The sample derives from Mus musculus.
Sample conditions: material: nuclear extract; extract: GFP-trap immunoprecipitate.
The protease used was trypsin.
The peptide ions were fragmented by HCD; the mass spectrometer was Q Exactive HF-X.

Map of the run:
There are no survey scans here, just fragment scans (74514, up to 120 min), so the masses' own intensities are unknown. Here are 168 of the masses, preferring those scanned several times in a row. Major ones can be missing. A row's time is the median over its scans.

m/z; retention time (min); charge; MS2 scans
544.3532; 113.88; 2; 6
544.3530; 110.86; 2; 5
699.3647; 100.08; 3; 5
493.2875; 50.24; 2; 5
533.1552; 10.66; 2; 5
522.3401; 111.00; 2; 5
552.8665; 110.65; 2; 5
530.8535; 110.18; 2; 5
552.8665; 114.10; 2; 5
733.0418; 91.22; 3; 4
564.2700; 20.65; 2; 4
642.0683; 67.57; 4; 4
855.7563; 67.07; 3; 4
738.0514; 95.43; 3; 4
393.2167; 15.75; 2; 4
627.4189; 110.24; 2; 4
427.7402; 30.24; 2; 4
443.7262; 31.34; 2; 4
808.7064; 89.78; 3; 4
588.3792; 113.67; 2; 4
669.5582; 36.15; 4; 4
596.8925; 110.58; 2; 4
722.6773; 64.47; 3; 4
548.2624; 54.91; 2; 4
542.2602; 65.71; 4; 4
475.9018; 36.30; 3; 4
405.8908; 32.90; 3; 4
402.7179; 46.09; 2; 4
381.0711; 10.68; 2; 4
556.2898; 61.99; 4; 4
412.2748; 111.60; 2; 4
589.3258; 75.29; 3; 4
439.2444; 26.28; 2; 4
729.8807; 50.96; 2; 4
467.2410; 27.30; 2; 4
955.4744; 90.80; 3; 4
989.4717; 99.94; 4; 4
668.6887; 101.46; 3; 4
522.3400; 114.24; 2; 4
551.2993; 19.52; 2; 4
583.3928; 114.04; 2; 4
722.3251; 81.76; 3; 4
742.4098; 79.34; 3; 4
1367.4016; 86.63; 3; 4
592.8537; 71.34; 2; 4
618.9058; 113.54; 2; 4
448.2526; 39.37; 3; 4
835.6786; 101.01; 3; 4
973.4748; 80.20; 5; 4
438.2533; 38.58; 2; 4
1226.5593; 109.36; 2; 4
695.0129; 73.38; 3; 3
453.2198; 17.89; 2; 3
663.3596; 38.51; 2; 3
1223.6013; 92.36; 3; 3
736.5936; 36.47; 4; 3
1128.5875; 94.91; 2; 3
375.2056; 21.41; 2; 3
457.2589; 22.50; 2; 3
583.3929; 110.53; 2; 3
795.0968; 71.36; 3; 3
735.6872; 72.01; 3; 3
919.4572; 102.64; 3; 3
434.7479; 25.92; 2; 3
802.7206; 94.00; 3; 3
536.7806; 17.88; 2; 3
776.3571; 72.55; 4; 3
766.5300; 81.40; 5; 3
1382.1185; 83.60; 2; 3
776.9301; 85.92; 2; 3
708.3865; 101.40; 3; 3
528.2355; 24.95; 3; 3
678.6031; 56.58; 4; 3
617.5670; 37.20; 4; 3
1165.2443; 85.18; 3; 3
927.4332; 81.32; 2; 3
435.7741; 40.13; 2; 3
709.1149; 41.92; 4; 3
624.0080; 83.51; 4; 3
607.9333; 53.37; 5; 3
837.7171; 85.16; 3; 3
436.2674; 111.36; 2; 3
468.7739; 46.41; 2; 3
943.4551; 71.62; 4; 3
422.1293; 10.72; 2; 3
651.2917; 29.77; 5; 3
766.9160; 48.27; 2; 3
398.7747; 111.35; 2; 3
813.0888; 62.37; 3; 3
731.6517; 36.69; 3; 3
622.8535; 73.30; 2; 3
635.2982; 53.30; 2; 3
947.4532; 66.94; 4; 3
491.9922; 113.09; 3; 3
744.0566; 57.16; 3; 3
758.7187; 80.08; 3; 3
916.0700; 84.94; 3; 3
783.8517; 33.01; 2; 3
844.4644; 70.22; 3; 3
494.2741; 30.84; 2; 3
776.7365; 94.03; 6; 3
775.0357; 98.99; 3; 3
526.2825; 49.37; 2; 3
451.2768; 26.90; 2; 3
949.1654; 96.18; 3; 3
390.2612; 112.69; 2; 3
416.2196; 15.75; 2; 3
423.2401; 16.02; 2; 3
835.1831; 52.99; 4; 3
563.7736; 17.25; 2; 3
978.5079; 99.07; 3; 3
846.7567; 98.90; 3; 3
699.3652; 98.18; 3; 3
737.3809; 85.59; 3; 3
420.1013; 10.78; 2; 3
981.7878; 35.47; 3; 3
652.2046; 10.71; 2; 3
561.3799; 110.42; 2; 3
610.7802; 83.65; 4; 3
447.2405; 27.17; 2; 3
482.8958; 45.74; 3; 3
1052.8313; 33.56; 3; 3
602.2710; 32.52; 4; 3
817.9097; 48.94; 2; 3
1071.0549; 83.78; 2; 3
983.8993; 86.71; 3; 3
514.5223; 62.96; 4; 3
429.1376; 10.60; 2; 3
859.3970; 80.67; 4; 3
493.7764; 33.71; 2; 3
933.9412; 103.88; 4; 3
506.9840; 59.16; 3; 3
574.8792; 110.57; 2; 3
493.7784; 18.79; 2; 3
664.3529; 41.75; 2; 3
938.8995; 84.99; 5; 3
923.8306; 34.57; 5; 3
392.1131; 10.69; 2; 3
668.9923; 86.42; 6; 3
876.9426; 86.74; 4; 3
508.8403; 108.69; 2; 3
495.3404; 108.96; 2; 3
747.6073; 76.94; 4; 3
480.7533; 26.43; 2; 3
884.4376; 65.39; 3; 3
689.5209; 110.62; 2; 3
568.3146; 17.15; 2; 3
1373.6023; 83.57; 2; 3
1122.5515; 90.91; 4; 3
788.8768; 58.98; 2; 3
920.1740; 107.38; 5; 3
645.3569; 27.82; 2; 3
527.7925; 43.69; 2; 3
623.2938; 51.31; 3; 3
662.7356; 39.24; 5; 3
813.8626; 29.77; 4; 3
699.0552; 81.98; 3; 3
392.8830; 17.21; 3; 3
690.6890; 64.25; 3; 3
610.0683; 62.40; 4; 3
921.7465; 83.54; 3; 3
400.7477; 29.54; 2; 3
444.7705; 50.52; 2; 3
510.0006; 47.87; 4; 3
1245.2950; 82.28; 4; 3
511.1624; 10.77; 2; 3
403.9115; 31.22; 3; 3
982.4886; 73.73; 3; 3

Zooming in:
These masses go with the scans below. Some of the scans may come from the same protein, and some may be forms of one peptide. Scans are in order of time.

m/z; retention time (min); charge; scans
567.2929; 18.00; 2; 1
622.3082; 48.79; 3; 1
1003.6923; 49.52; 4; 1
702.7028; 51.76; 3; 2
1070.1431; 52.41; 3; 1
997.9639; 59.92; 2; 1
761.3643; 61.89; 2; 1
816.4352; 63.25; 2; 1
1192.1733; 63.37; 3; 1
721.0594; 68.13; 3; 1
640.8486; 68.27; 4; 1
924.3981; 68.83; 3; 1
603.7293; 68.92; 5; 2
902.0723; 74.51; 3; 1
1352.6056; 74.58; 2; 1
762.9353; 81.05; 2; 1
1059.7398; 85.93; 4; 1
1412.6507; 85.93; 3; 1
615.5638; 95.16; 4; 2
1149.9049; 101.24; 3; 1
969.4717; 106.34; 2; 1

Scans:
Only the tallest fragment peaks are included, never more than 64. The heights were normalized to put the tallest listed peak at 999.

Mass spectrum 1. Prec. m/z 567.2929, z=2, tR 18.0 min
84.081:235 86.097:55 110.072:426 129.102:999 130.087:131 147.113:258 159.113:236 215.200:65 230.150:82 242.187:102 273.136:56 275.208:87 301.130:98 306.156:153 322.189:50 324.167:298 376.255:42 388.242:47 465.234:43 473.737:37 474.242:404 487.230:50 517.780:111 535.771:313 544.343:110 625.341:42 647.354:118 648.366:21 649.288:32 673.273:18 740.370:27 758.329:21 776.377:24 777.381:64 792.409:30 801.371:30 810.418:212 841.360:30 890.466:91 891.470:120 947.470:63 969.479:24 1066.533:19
Best match: SVHYCPATKK (confidence 99%)
Labelled peaks: [(147.113, "y1"), (275.208, "y2"), (376.255, "y3"), (544.343, "y5"), (647.354, "y6"), (810.418, "y7"), (947.470, "y8"), (474.242, "y8++"), (324.167, "b3"), (487.230, "b4"), (758.329, "b7"), (129.102, "y1-H2O"), (130.087, "y1-NH3"), (792.409, "y7-H2O"), (465.234, "y8-H2O++"), (306.156, "b3-H2O"), (841.360, "b8-H2O"), (159.113, "a2"), (230.150, "TK internal"), (273.136, "HY-CO internal"), (301.130, "HY internal"), (84.081, "Imm-K-NH3"), (110.072, "Imm-H")]

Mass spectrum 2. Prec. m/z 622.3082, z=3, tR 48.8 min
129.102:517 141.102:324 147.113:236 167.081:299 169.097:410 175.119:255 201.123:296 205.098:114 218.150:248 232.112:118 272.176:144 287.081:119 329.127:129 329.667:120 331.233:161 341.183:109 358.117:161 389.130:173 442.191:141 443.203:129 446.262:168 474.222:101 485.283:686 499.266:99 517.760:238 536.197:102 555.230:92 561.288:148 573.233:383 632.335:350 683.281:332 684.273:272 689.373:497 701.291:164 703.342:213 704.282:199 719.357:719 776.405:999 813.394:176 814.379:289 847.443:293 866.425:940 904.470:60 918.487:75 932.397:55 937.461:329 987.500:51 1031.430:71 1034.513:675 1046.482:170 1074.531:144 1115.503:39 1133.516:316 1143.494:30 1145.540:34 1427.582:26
Best match: QMSKDIQPAFSADDIAK (confidence 99%)
Labelled peaks: [(147.113, "y1"), (218.150, "y2"), (331.233, "y3"), (446.262, "y4"), (561.288, "y5"), (719.357, "y7"), (866.425, "y8"), (937.461, "y9"), (1034.513, "y10"), (517.760, "y10++"), (703.342, "b6"), (129.102, "y1-H2O"), (201.123, "y2-NH3"), (1145.540, "y11-NH3"), (329.127, "b3-H2O"), (573.233, "b5-NH3"), (813.394, "b7-H2O"), (814.379, "b7-NH3"), (232.112, "a2"), (141.102, "PA-CO internal"), (169.097, "PA internal"), (389.130, "SADD internal")]

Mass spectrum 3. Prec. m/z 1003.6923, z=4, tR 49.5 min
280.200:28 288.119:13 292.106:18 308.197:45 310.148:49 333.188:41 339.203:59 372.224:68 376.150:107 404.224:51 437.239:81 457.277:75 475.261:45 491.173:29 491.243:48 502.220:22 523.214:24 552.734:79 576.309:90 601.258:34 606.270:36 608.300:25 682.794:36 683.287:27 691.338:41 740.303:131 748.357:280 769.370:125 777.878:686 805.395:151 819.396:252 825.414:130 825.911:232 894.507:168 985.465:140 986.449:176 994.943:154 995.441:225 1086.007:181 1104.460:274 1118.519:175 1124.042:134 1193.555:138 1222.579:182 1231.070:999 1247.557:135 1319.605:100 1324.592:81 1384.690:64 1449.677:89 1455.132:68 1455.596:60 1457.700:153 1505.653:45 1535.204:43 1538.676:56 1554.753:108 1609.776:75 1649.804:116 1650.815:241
Best match: THAKDGESYDPYDFSEAETQMPQVHTPKTDDSQEK (confidence 90%)
Labelled peaks: [(491.243, "y4"), (606.270, "y5"), (1609.776, "y14"), (805.395, "y14++"), (985.465, "y17++"), (1193.555, "y21++"), (1324.592, "y23++"), (310.148, "b3"), (1104.460, "b10"), (552.734, "b10++"), (601.258, "b11++"), (682.794, "b12++"), (740.303, "b13++"), (748.357, "y13-NH3++"), (288.119, "SEA internal"), (376.150, "YDP internal")]

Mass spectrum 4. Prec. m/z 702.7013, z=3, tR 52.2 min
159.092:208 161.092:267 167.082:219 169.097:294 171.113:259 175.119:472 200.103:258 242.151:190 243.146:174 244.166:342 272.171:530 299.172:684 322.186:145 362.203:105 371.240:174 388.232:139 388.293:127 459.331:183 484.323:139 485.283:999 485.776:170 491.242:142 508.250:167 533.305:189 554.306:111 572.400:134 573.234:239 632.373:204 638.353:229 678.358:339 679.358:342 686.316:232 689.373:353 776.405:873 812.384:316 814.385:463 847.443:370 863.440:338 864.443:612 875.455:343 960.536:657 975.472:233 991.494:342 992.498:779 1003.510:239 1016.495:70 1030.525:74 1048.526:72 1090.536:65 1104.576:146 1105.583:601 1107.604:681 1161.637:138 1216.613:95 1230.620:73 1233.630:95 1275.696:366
Relative to scan 2, this peptide measures about 241.18 Da heavier. Moved by the same mass: that scan's y1 to 388.293 (y3 here), y2 to 459.331 (y4 here), y7 to 960.536 (y9 here), y8 to 1107.604 (y10 here), y10 to 1275.696 (y12 here).
Best match: QMSKDIQPAFSADDIAKIK (confidence 90%)
Labelled peaks: [(388.293, "y3"), (459.331, "y4"), (960.536, "y9"), (1107.604, "y10"), (554.306, "y10++"), (1275.696, "y12"), (638.353, "y12++"), (573.234, "b5-NH3"), (686.316, "b6-NH3"), (814.385, "b7-NH3"), (491.242, "b9-H2O++")]

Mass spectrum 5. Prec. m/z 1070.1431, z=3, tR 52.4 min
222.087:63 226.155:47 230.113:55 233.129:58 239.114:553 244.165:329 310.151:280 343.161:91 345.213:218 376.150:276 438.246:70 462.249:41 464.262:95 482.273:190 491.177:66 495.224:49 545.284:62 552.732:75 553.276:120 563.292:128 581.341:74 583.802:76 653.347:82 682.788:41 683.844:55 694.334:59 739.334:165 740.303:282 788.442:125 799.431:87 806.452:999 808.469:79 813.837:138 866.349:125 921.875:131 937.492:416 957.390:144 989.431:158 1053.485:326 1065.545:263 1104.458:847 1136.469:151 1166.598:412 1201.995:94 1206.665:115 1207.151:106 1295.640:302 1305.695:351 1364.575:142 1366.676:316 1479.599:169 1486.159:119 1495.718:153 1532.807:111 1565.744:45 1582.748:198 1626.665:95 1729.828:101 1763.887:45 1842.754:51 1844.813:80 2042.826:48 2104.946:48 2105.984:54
Compared with scan 3, the neutral mass is about 803.33 Da lighter. Recurring here: that scan's b3, b10, b10++, b12++ and b13++. Moved by the same mass, divided by the ion's charge: that scan's y14 to 806.452 (y7 here), y17++ to 583.802 (y10++ here).
Best match: THAKDGESYDPYDFSEAETQMPQVHTPK (confidence 99%)
Labelled peaks: [(244.165, "y2"), (345.213, "y3"), (482.273, "y4"), (581.341, "y5"), (806.452, "y7"), (937.492, "y8"), (1065.545, "y9"), (1166.598, "y10"), (583.802, "y10++"), (1295.640, "y11"), (1366.676, "y12"), (683.844, "y12++"), (1495.718, "y13"), (1582.748, "y14"), (1729.828, "y15"), (2104.946, "y18"), (239.114, "b2"), (310.151, "b3"), (438.246, "b4"), (553.276, "b5"), (739.334, "b7"), (989.431, "b9"), (495.224, "b9++"), (1104.458, "b10"), (552.732, "b10++"), (1364.575, "b12"), (682.788, "b12++"), (1479.599, "b13"), (740.303, "b13++"), (1626.665, "b14"), (813.837, "b14++"), (1842.754, "b16"), (921.875, "b16++"), (957.390, "b17++"), (2042.826, "b18"), (1136.469, "b20++"), (1201.995, "b21++"), (226.155, "y2-H2O"), (464.262, "y4-H2O"), (233.129, "y4-NH3++"), (788.442, "y7-H2O"), (230.113, "TQ internal"), (376.150, "YDP internal"), (462.249, "PQVH internal"), (491.177, "DPYD internal"), (563.292, "PQVHT internal")]

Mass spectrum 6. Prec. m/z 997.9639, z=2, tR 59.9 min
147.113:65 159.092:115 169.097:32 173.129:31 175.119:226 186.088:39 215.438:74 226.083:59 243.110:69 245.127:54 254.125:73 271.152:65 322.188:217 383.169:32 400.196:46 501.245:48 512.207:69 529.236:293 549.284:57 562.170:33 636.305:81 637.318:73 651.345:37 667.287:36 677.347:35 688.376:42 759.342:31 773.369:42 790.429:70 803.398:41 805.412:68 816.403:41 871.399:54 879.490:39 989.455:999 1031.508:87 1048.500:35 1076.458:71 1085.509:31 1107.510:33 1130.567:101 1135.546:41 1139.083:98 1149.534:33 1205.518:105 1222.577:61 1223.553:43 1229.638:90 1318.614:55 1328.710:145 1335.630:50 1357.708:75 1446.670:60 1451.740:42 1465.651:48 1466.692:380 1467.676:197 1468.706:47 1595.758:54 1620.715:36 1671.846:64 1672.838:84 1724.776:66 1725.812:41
Best match: NREEPFSSEEIQACLSR (confidence 99%)
Labelled peaks: [(175.119, "y1"), (549.284, "y5"), (677.347, "y6"), (790.429, "y7"), (1048.500, "y9"), (1135.546, "y10"), (1222.577, "y11"), (1466.692, "y13"), (1595.758, "y14"), (1724.776, "y15"), (271.152, "b2"), (400.196, "b3"), (529.236, "b4"), (773.369, "b6"), (1076.458, "b9"), (1205.518, "b10"), (1318.614, "b11"), (1446.670, "b12"), (759.342, "b13++"), (1620.715, "b14"), (245.127, "y2-NH3"), (254.125, "b2-NH3"), (383.169, "b3-NH3"), (512.207, "b4-NH3"), (501.245, "a4"), (989.455, "p-NH3++")]

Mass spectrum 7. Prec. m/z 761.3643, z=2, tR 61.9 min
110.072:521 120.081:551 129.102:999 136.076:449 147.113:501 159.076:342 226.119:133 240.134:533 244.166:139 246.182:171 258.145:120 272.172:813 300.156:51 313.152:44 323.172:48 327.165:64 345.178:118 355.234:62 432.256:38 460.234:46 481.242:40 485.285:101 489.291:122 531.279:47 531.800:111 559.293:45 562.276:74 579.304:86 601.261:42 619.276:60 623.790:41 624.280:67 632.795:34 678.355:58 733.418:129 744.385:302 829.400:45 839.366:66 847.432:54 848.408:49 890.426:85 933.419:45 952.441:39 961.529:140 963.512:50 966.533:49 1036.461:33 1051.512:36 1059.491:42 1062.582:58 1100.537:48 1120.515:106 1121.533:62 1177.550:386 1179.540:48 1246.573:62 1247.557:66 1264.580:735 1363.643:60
Best match: unidentified

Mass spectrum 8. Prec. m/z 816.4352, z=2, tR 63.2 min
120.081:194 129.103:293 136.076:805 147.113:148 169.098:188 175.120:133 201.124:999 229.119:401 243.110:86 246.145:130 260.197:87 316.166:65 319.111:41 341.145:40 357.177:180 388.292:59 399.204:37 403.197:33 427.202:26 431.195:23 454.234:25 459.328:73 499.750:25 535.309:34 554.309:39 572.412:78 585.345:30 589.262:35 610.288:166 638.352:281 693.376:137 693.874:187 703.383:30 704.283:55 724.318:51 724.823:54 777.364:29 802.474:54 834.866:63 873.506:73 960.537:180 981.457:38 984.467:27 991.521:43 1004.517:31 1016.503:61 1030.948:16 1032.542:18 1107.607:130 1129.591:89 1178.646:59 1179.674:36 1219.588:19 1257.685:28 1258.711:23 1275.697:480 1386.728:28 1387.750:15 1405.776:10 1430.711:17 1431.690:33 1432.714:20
Against scan 4, this peptide measures about 474.23 Da lighter. The peaks in common include that scan's y3, y4, y9, y10, y10++, y12 and y12++.
Best match: DIQPAFSADDIAKIK (confidence 99%)
Labelled peaks: [(147.113, "y1"), (260.197, "y2"), (388.292, "y3"), (459.328, "y4"), (572.412, "y5"), (802.474, "y7"), (873.506, "y8"), (960.537, "y9"), (1107.607, "y10"), (554.309, "y10++"), (1178.646, "y11"), (1275.697, "y12"), (638.352, "y12++"), (229.119, "b2"), (357.177, "b3"), (454.234, "b4"), (129.103, "y1-H2O"), (1257.685, "y12-H2O"), (1386.728, "y13-NH3"), (693.376, "y13-H2O++"), (693.874, "y13-NH3++"), (201.124, "a2"), (169.098, "PA internal"), (316.166, "PAF internal"), (403.197, "PAFS internal"), (589.262, "PAFSAD internal"), (120.081, "Imm-F")]

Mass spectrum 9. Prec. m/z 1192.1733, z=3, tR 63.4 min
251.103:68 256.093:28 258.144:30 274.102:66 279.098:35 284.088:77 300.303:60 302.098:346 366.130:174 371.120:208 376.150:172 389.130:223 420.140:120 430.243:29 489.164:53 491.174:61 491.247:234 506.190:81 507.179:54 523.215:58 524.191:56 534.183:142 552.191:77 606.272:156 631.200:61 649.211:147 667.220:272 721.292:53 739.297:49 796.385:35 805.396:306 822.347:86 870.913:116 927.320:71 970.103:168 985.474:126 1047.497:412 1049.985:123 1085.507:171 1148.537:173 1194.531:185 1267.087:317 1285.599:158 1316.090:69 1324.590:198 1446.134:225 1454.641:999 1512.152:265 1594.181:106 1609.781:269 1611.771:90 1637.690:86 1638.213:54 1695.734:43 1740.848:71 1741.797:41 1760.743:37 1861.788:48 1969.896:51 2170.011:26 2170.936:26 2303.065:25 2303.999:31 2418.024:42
Relative to scan 3, this peptide measures about 437.24 Da lighter. Recurring here: scan 3's y4, y5, y14, y14++, y17++ and y23++. Moved by the same mass: that scan's b10 to 667.220 (b6 here).
Best match: DGESYDPYDFSEAETQMPQVHTPKTDDSQEK (confidence 99%)
Labelled peaks: [(491.247, "y4"), (606.272, "y5"), (721.292, "y6"), (822.347, "y7"), (1047.497, "y9"), (1148.537, "y10"), (1285.599, "y11"), (1609.781, "y14"), (805.396, "y14++"), (870.913, "y15++"), (985.474, "y17++"), (1049.985, "y18++"), (2170.011, "y19"), (1085.507, "y19++"), (1267.087, "y22++"), (1324.590, "y23++"), (1454.641, "y25++"), (1512.152, "y26++"), (302.098, "b3"), (389.130, "b4"), (552.191, "b5"), (667.220, "b6"), (258.144, "y2-H2O"), (796.385, "y14-H2O++"), (1316.090, "y23-NH3++"), (1446.134, "y25-NH3++"), (284.088, "b3-H2O"), (371.120, "b4-H2O"), (534.183, "b5-H2O"), (649.211, "b6-H2O"), (274.102, "a3"), (251.103, "SY internal"), (279.098, "YD internal"), (366.130, "SYD internal"), (376.150, "YDP internal"), (491.174, "DPYD internal"), (523.215, "PYDF internal"), (739.297, "PYDFSE internal")]

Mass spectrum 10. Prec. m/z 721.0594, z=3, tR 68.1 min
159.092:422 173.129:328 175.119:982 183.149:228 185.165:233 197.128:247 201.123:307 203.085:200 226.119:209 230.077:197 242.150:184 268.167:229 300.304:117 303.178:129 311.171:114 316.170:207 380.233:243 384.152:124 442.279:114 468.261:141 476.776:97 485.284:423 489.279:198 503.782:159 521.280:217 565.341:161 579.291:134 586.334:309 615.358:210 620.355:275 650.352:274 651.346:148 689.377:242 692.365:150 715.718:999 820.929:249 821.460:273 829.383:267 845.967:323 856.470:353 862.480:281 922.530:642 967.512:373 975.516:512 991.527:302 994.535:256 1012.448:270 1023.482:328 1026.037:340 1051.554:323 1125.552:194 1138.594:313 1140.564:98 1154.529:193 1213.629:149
Best match: RANRLLNNAFEELVAFQR (confidence 99%)
Labelled peaks: [(175.119, "y1"), (303.178, "y2"), (521.280, "y4"), (620.355, "y5"), (862.480, "y7"), (991.527, "y8"), (1138.594, "y9"), (967.512, "y16++"), (476.776, "b8++"), (650.352, "b11++"), (856.470, "b15++"), (994.535, "y17-NH3++"), (468.261, "b8-NH3++"), (503.782, "b9-NH3++")]

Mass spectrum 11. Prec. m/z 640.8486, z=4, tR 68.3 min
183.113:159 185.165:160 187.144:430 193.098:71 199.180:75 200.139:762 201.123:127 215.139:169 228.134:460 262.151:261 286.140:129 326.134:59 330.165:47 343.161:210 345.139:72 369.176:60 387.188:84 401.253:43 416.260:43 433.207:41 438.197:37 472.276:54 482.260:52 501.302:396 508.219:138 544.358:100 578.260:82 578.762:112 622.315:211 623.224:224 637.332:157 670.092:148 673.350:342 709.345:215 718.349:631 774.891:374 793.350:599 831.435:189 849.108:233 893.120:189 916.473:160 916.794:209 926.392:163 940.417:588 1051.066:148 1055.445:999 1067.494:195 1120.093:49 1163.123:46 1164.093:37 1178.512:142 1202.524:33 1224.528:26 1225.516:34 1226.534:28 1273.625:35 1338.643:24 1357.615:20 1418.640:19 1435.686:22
Best match: ELENGSHIRGDINILLIGDPSVAK (confidence 60%) or none of these (confidence 40%)
Labelled peaks: [(501.302, "y5"), (673.350, "y7"), (1435.686, "b13"), (718.349, "b13++"), (774.891, "b14++"), (831.435, "b15++"), (200.139, "y2-H2O"), (201.123, "y2-NH3"), (709.345, "b13-H2O++"), (215.139, "a2"), (286.140, "GDI internal")]
Another precursor seems to contribute: NLDFGIDMDSR [z=2] - b2 228.134, y2 262.151, b3 343.161, y4 508.219, y7 793.350, y8 940.417, y9 1055.445

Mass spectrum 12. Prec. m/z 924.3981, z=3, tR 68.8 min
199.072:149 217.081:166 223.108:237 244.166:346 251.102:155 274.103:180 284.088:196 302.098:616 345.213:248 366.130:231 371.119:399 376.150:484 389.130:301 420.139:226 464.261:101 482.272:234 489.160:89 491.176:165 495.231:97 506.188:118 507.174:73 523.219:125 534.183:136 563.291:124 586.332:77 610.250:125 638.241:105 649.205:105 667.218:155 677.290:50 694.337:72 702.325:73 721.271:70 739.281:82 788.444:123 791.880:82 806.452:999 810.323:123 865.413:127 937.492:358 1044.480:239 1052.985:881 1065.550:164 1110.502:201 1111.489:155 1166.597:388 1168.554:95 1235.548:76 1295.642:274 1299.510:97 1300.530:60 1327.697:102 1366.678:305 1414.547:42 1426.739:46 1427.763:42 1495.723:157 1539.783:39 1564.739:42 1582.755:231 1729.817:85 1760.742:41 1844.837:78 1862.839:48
Relative to scan 5, this peptide measures about 437.23 Da lighter. The peaks in common include that scan's y8, y9, y10, y11, y12, y13, y14 and y15. Shifted by that mass: scan 5's b7 to 302.098 (b3 here), b10 to 667.218 (b6 here).
Best match: DGESYDPYDFSEAETQMPQVHTPK (confidence 99%)
Labelled peaks: [(244.166, "y2"), (345.213, "y3"), (482.272, "y4"), (806.452, "y7"), (937.492, "y8"), (1065.550, "y9"), (1166.597, "y10"), (1295.642, "y11"), (1366.678, "y12"), (1495.723, "y13"), (1582.755, "y14"), (791.880, "y14++"), (1729.817, "y15"), (865.413, "y15++"), (1844.837, "y16"), (1052.985, "y18++"), (1110.502, "y19++"), (1235.548, "y21++"), (302.098, "b3"), (389.130, "b4"), (667.218, "b6"), (464.261, "y4-H2O"), (788.444, "y7-H2O"), (1564.739, "y14-H2O"), (1044.480, "y18-NH3++"), (284.088, "b3-H2O"), (371.119, "b4-H2O"), (534.183, "b5-H2O"), (649.205, "b6-H2O"), (274.103, "a3"), (199.072, "ES-H2O internal"), (217.081, "ES internal"), (223.108, "SY-CO internal"), (251.102, "SY internal"), (366.130, "SYD internal"), (376.150, "YDP internal"), (491.176, "DPYD internal"), (523.219, "PYDF internal"), (563.291, "PQVHT internal"), (610.250, "PYDFS internal")]

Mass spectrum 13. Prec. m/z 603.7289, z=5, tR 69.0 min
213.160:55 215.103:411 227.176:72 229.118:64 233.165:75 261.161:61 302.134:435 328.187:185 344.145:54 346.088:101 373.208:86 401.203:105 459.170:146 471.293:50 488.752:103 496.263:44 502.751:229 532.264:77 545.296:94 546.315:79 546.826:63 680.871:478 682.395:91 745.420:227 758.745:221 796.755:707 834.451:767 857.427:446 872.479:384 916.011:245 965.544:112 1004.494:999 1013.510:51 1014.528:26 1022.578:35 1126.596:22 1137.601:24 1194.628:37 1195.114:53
Best match: SVDVILDDDLVDKVKPGDRIQVVGTYR (confidence 90%)
Labelled peaks: [(546.315, "y9++"), (680.871, "y12++"), (916.011, "y16++"), (965.544, "y17++"), (1194.628, "y21++"), (796.755, "y21+++"), (834.451, "y22+++"), (302.134, "b3"), (401.203, "b4"), (857.427, "b8"), (373.208, "a4"), (213.160, "VI internal"), (215.103, "VD internal"), (227.176, "IL internal"), (229.118, "LD internal"), (328.187, "DVI internal"), (344.145, "LDD internal"), (346.088, "DDD internal"), (459.170, "LDDD internal"), (471.293, "DKVK internal")]

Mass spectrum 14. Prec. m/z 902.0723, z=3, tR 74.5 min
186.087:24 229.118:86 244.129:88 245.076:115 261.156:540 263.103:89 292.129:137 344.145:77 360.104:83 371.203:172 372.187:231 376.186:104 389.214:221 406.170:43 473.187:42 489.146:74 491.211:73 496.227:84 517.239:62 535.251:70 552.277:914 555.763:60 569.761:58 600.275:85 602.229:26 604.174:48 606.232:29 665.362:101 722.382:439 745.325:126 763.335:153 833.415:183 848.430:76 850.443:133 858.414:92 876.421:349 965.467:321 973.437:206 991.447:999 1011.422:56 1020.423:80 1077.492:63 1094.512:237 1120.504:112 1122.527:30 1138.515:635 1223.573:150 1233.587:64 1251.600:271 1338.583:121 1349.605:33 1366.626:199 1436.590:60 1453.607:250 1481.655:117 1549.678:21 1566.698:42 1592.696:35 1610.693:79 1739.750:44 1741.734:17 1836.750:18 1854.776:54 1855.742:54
Best match: EAQRDYLDFLDDEEDQGIYQNK (confidence 99%)
Labelled peaks: [(261.156, "y2"), (389.214, "y3"), (552.277, "y4"), (665.362, "y5"), (722.382, "y6"), (850.443, "y7"), (965.467, "y8"), (1094.512, "y9"), (1338.583, "y11"), (1453.607, "y12"), (1566.698, "y13"), (600.275, "b5"), (763.335, "b6"), (876.421, "b7"), (991.447, "b8"), (496.227, "b8++"), (1138.515, "b9"), (569.761, "b9++"), (1251.600, "b10"), (1366.626, "b11"), (1481.655, "b12"), (1610.693, "b13"), (1739.750, "b14"), (1854.776, "b15"), (1020.423, "b17++"), (244.129, "y2-NH3"), (371.203, "y3-H2O"), (372.187, "y3-NH3"), (535.251, "y4-NH3"), (833.415, "y7-NH3"), (1077.492, "y9-NH3"), (1436.590, "y12-NH3"), (1549.678, "y13-NH3"), (292.129, "b5-NH3++"), (745.325, "b6-H2O"), (858.414, "b7-H2O"), (973.437, "b8-H2O"), (1120.504, "b9-H2O"), (1233.587, "b10-H2O"), (1349.605, "b11-NH3"), (1592.696, "b13-H2O"), (1836.750, "b15-H2O"), (1011.422, "b17-H2O++"), (848.430, "a7"), (186.087, "QG internal"), (229.118, "LD internal"), (245.076, "DE internal"), (263.103, "DF internal"), (344.145, "LDD internal"), (360.104, "DDE internal"), (376.186, "LDF internal"), (406.170, "YQN internal"), (473.187, "LDDE internal"), (489.146, "DDEE internal"), (491.211, "DFLD internal")]

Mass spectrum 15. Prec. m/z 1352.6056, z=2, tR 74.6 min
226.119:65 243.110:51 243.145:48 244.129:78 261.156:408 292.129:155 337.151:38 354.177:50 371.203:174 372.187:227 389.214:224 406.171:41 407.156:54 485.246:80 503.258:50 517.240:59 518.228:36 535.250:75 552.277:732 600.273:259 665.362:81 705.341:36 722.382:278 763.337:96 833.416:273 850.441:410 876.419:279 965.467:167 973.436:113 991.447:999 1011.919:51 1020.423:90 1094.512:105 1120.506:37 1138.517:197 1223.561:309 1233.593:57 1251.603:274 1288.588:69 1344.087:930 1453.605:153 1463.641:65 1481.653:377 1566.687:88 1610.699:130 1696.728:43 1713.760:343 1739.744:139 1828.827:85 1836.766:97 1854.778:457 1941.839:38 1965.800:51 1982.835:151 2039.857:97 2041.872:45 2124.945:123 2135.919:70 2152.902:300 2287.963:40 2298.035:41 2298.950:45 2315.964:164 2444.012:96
Same neutral mass as scan 14, in a different charge state and at about the same time. Shared peaks include that scan's y4, y5, y6, y7, y8, y9, y12 and y13.
Best match: EAQRDYLDFLDDEEDQGIYQNK (confidence 99%)
Labelled peaks: [(261.156, "y2"), (389.214, "y3"), (552.277, "y4"), (665.362, "y5"), (722.382, "y6"), (850.441, "y7"), (965.467, "y8"), (1094.512, "y9"), (1223.561, "y10"), (1453.605, "y12"), (1566.687, "y13"), (1713.760, "y14"), (485.246, "b4"), (600.273, "b5"), (763.337, "b6"), (876.419, "b7"), (991.447, "b8"), (1138.517, "b9"), (1251.603, "b10"), (1481.653, "b12"), (1610.699, "b13"), (1739.744, "b14"), (1854.778, "b15"), (1982.835, "b16"), (2039.857, "b17"), (1020.423, "b17++"), (243.145, "y2-H2O"), (244.129, "y2-NH3"), (371.203, "y3-H2O"), (372.187, "y3-NH3"), (535.250, "y4-NH3"), (833.416, "y7-NH3"), (1696.728, "y14-NH3"), (973.436, "b8-H2O"), (1120.506, "b9-H2O"), (1233.593, "b10-H2O"), (1463.641, "b12-H2O"), (1836.766, "b15-H2O"), (1965.800, "b16-NH3"), (1011.919, "b17-NH3++"), (2135.919, "b18-NH3"), (2298.950, "b19-NH3"), (1344.087, "p-NH3++"), (243.110, "QN internal"), (292.129, "YQ internal"), (406.171, "YQN internal")]

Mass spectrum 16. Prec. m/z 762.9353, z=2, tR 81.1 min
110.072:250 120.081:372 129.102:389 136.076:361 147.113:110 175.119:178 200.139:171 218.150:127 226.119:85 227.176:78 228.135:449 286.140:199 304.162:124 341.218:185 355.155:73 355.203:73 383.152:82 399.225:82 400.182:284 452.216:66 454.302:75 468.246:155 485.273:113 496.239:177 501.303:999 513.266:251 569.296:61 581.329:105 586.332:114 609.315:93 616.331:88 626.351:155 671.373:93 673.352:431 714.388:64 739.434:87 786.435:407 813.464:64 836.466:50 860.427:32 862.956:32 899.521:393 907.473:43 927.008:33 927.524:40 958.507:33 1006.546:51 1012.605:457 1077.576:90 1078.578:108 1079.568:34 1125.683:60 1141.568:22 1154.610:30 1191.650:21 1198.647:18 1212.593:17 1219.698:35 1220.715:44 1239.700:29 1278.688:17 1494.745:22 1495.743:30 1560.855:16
Best match: GDINILLIGDPSVAK (confidence 99%)
Labelled peaks: [(147.113, "y1"), (218.150, "y2"), (501.303, "y5"), (616.331, "y6"), (673.352, "y7"), (786.435, "y8"), (899.521, "y9"), (1012.605, "y10"), (1125.683, "y11"), (286.140, "b3"), (400.182, "b4"), (513.266, "b5"), (626.351, "b6"), (739.434, "b7"), (129.102, "y1-H2O"), (200.139, "y2-H2O"), (383.152, "b4-NH3"), (496.239, "b5-NH3"), (485.273, "a5"), (227.176, "IL internal"), (228.135, "IN internal"), (341.218, "INI internal"), (399.225, "LIGD internal"), (454.302, "INIL internal")]

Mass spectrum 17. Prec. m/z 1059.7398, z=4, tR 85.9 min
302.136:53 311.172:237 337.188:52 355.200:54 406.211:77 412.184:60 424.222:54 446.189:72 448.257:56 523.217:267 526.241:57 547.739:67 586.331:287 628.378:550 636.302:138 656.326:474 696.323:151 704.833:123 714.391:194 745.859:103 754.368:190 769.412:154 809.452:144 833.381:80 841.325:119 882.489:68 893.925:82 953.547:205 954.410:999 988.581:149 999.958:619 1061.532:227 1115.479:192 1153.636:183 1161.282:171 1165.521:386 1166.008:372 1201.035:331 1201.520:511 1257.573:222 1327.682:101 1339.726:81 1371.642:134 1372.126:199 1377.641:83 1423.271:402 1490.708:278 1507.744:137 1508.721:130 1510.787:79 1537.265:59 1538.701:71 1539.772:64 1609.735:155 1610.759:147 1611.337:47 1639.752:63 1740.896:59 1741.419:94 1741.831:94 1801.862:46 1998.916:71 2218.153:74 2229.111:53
Best match: APGEQDGDALPLGSSVDILATDDPDFTQDDQQDTRIYEK (confidence 90%)
Labelled peaks: [(809.452, "y6"), (1538.701, "y12"), (1639.752, "y13"), (893.925, "y14++"), (1998.916, "y16"), (999.958, "y16++"), (1165.521, "y19++"), (1201.035, "y20++"), (1257.573, "y21++"), (1371.642, "y23++"), (841.325, "b9"), (954.410, "b10"), (1609.735, "b17"), (1377.641, "b15-H2O"), (302.136, "SVD internal"), (355.200, "PLGS internal"), (412.184, "PGEQ internal")]

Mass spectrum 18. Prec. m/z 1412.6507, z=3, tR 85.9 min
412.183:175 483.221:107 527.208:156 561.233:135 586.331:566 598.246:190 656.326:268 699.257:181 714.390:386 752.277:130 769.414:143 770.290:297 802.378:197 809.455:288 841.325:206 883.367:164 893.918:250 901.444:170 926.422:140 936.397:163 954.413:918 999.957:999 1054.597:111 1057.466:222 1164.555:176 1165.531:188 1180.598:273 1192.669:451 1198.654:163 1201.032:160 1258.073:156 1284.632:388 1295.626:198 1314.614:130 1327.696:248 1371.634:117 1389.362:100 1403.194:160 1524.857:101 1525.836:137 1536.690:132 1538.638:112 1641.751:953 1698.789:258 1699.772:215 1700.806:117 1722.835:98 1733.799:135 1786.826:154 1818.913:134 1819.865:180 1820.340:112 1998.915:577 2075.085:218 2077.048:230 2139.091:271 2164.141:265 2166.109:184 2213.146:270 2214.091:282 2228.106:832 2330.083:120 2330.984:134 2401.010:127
The same neutral mass as scan 17, in a different charge state and at about the same time. Shared peaks include scan 17's b9, b10, y6, y14++, y16, y16++, y20++ and y23++.
Best match: APGEQDGDALPLGSSVDILATDDPDFTQDDQQDTRIYEK (confidence 90%)
Labelled peaks: [(809.455, "y6"), (1180.598, "y9"), (1295.626, "y10"), (1786.826, "y14"), (893.918, "y14++"), (1998.915, "y16"), (999.957, "y16++"), (1057.466, "y17++"), (2401.010, "y20"), (1201.032, "y20++"), (1371.634, "y23++"), (1536.690, "y27++"), (1641.751, "y29++"), (1733.799, "y31++"), (1819.865, "y33++"), (483.221, "b5"), (598.246, "b6"), (770.290, "b8"), (841.325, "b9"), (954.413, "b10"), (1164.555, "b12"), (1722.835, "b18"), (752.277, "b8-H2O"), (936.397, "b10-H2O"), (926.422, "a10"), (412.183, "PGEQ internal"), (527.208, "PGEQD internal")]

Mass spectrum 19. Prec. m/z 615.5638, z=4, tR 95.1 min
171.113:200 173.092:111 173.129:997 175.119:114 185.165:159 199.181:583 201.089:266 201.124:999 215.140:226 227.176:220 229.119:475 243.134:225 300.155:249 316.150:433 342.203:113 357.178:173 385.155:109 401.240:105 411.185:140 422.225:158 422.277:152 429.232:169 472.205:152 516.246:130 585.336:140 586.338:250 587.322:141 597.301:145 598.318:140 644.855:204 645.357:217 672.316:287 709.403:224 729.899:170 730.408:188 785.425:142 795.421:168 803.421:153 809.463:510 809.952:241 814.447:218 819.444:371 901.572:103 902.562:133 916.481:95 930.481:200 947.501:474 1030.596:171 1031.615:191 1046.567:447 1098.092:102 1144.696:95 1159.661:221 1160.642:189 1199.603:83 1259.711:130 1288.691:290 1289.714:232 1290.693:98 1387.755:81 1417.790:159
Best match: TVDLQDAEEAVELVQYAYFKK (confidence 99%)
Labelled peaks: [(422.277, "y3"), (585.336, "y4"), (819.444, "y6"), (947.501, "y7"), (1046.567, "y8"), (1159.661, "y9"), (1288.691, "y10"), (644.855, "y10++"), (1387.755, "y11"), (729.899, "y12++"), (201.124, "b2"), (316.150, "b3"), (429.232, "b4"), (672.316, "b6"), (930.481, "y7-NH3"), (785.425, "y13-H2O++"), (173.129, "a2"), (401.240, "a4"), (171.113, "AV internal"), (215.140, "EL-CO internal"), (229.119, "DL internal"), (243.134, "EL internal"), (300.155, "EAV internal"), (342.203, "VEL internal"), (357.178, "DLQ internal"), (472.205, "DLQD internal"), (645.357, "y10++ iso1"), (730.408, "y12++ iso1")]

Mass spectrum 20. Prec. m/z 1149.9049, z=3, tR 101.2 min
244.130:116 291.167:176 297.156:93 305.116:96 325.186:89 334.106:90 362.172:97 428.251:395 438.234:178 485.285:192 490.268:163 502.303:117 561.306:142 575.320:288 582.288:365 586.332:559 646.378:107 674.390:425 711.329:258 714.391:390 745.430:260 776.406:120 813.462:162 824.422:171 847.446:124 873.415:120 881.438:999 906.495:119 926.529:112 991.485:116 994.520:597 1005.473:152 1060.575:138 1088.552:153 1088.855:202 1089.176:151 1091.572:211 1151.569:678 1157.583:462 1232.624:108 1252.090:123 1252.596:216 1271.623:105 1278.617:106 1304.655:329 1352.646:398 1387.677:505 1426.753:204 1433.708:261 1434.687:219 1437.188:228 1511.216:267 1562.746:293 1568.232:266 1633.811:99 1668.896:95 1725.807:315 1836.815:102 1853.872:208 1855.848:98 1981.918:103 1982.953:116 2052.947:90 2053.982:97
Best match: ALKDFVASIDATYAKQYEEFYIGLEGSFGSK (confidence 99%)
Labelled peaks: [(291.167, "y3"), (438.234, "y4"), (582.288, "y6"), (711.329, "y7"), (824.422, "y8"), (881.438, "y9"), (994.520, "y10"), (1157.583, "y11"), (1304.655, "y12"), (1433.708, "y13"), (1562.746, "y14"), (1725.807, "y15"), (1853.872, "y16"), (991.485, "y17++"), (1252.090, "y22++"), (1387.677, "y25++"), (1437.188, "y26++"), (1568.232, "y28++"), (428.251, "b4"), (575.320, "b5"), (674.390, "b6"), (745.430, "b7"), (1060.575, "b10"), (1836.815, "y16-NH3"), (244.130, "KD internal"), (362.172, "DFV internal"), (490.268, "KDFV internal"), (1252.596, "y22++ iso1")]

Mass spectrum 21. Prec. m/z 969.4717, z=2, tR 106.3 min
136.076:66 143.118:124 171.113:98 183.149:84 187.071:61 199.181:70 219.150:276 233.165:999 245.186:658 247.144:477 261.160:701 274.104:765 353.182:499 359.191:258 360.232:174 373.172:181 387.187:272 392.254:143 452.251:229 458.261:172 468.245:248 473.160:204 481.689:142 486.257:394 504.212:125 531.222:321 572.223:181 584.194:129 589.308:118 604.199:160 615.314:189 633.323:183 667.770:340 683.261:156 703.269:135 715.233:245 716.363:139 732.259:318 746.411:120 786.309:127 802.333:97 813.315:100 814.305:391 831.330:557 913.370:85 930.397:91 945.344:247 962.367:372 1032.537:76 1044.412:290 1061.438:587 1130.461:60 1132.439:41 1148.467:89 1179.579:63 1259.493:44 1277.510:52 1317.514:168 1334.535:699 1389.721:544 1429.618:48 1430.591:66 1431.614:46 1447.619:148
Best match: MQDDNQVMVSEGIVFLI (confidence 75%) or QMDDNQVMVSEGIVFLI (confidence 25%)
Labelled peaks for the leading candidate: [(245.186, "y2"), (392.254, "y3"), (604.199, "b5"), (732.259, "b6"), (831.330, "b7"), (962.367, "b8"), (1061.438, "b9"), (1148.467, "b10"), (1277.510, "b11"), (1334.535, "b12"), (1447.619, "b13"), (715.233, "b6-NH3"), (813.315, "b7-H2O"), (814.305, "b7-NH3"), (945.344, "b8-NH3"), (1044.412, "b9-NH3"), (1130.461, "b10-H2O"), (1259.493, "b11-H2O"), (1317.514, "b12-NH3"), (1429.618, "b13-H2O"), (1430.591, "b13-NH3"), (274.104, "SEG internal"), (373.172, "VSEG internal"), (387.187, "SEGI internal"), (473.160, "QDDN internal")]

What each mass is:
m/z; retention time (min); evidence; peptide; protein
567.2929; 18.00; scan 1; SVHYCPATKK; Mcm3
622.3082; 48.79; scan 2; QMSKDIQPAFSADDIAK; Mcm3
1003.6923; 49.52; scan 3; THAKDGESYDPYDFSEAETQMPQVHTPKTDDSQEK; Mcm3
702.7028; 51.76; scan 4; QMSKDIQPAFSADDIAKIK; Mcm3
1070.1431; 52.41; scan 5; THAKDGESYDPYDFSEAETQMPQVHTPK; Mcm3
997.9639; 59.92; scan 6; NREEPFSSEEIQACLSR; Mcm3
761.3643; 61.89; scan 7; unlabelled; -
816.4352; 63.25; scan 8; DIQPAFSADDIAKIK; Mcm3
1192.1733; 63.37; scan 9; DGESYDPYDFSEAETQMPQVHTPKTDDSQEK; Mcm3
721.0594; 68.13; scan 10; RANRLLNNAFEELVAFQR; Mcm3
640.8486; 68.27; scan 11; ELENGSHIRGDINILLIGDPSVAK (uncertain); Mcm3, if the peptide is right
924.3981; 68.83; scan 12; DGESYDPYDFSEAETQMPQVHTPK; Mcm3
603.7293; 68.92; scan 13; SVDVILDDDLVDKVKPGDRIQVVGTYR; Mcm3
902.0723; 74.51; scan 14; EAQRDYLDFLDDEEDQGIYQNK; Mcm3
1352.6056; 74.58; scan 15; EAQRDYLDFLDDEEDQGIYQNK; Mcm3
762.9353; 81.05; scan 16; GDINILLIGDPSVAK; Mcm3
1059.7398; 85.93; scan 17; APGEQDGDALPLGSSVDILATDDPDFTQDDQQDTRIYEK; Mcm3
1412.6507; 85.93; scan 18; APGEQDGDALPLGSSVDILATDDPDFTQDDQQDTRIYEK; Mcm3
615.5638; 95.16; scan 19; TVDLQDAEEAVELVQYAYFKK; Mcm3
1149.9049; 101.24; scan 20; ALKDFVASIDATYAKQYEEFYIGLEGSFGSK; Mcm3
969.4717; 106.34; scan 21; MQDDNQVMVSEGIVFLI (uncertain); Mcm3, if the peptide is right

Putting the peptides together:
- Scans 1, 2, 3, 4, 5, 6, 8, 9, 10, 12, 13, 14, 15, 16, 17, 18, 19 and 20: 16 peptides of DNA replication licensing factor MCM3 (Mcm3, P25206). These scans cover residues 14-35, 61-109, 144-153, 216-242, 267-285, 337-351, 509-547, 636-656, 694-728 and 779-795 of its 812 residues. Scans 11 and 21 may belong here too.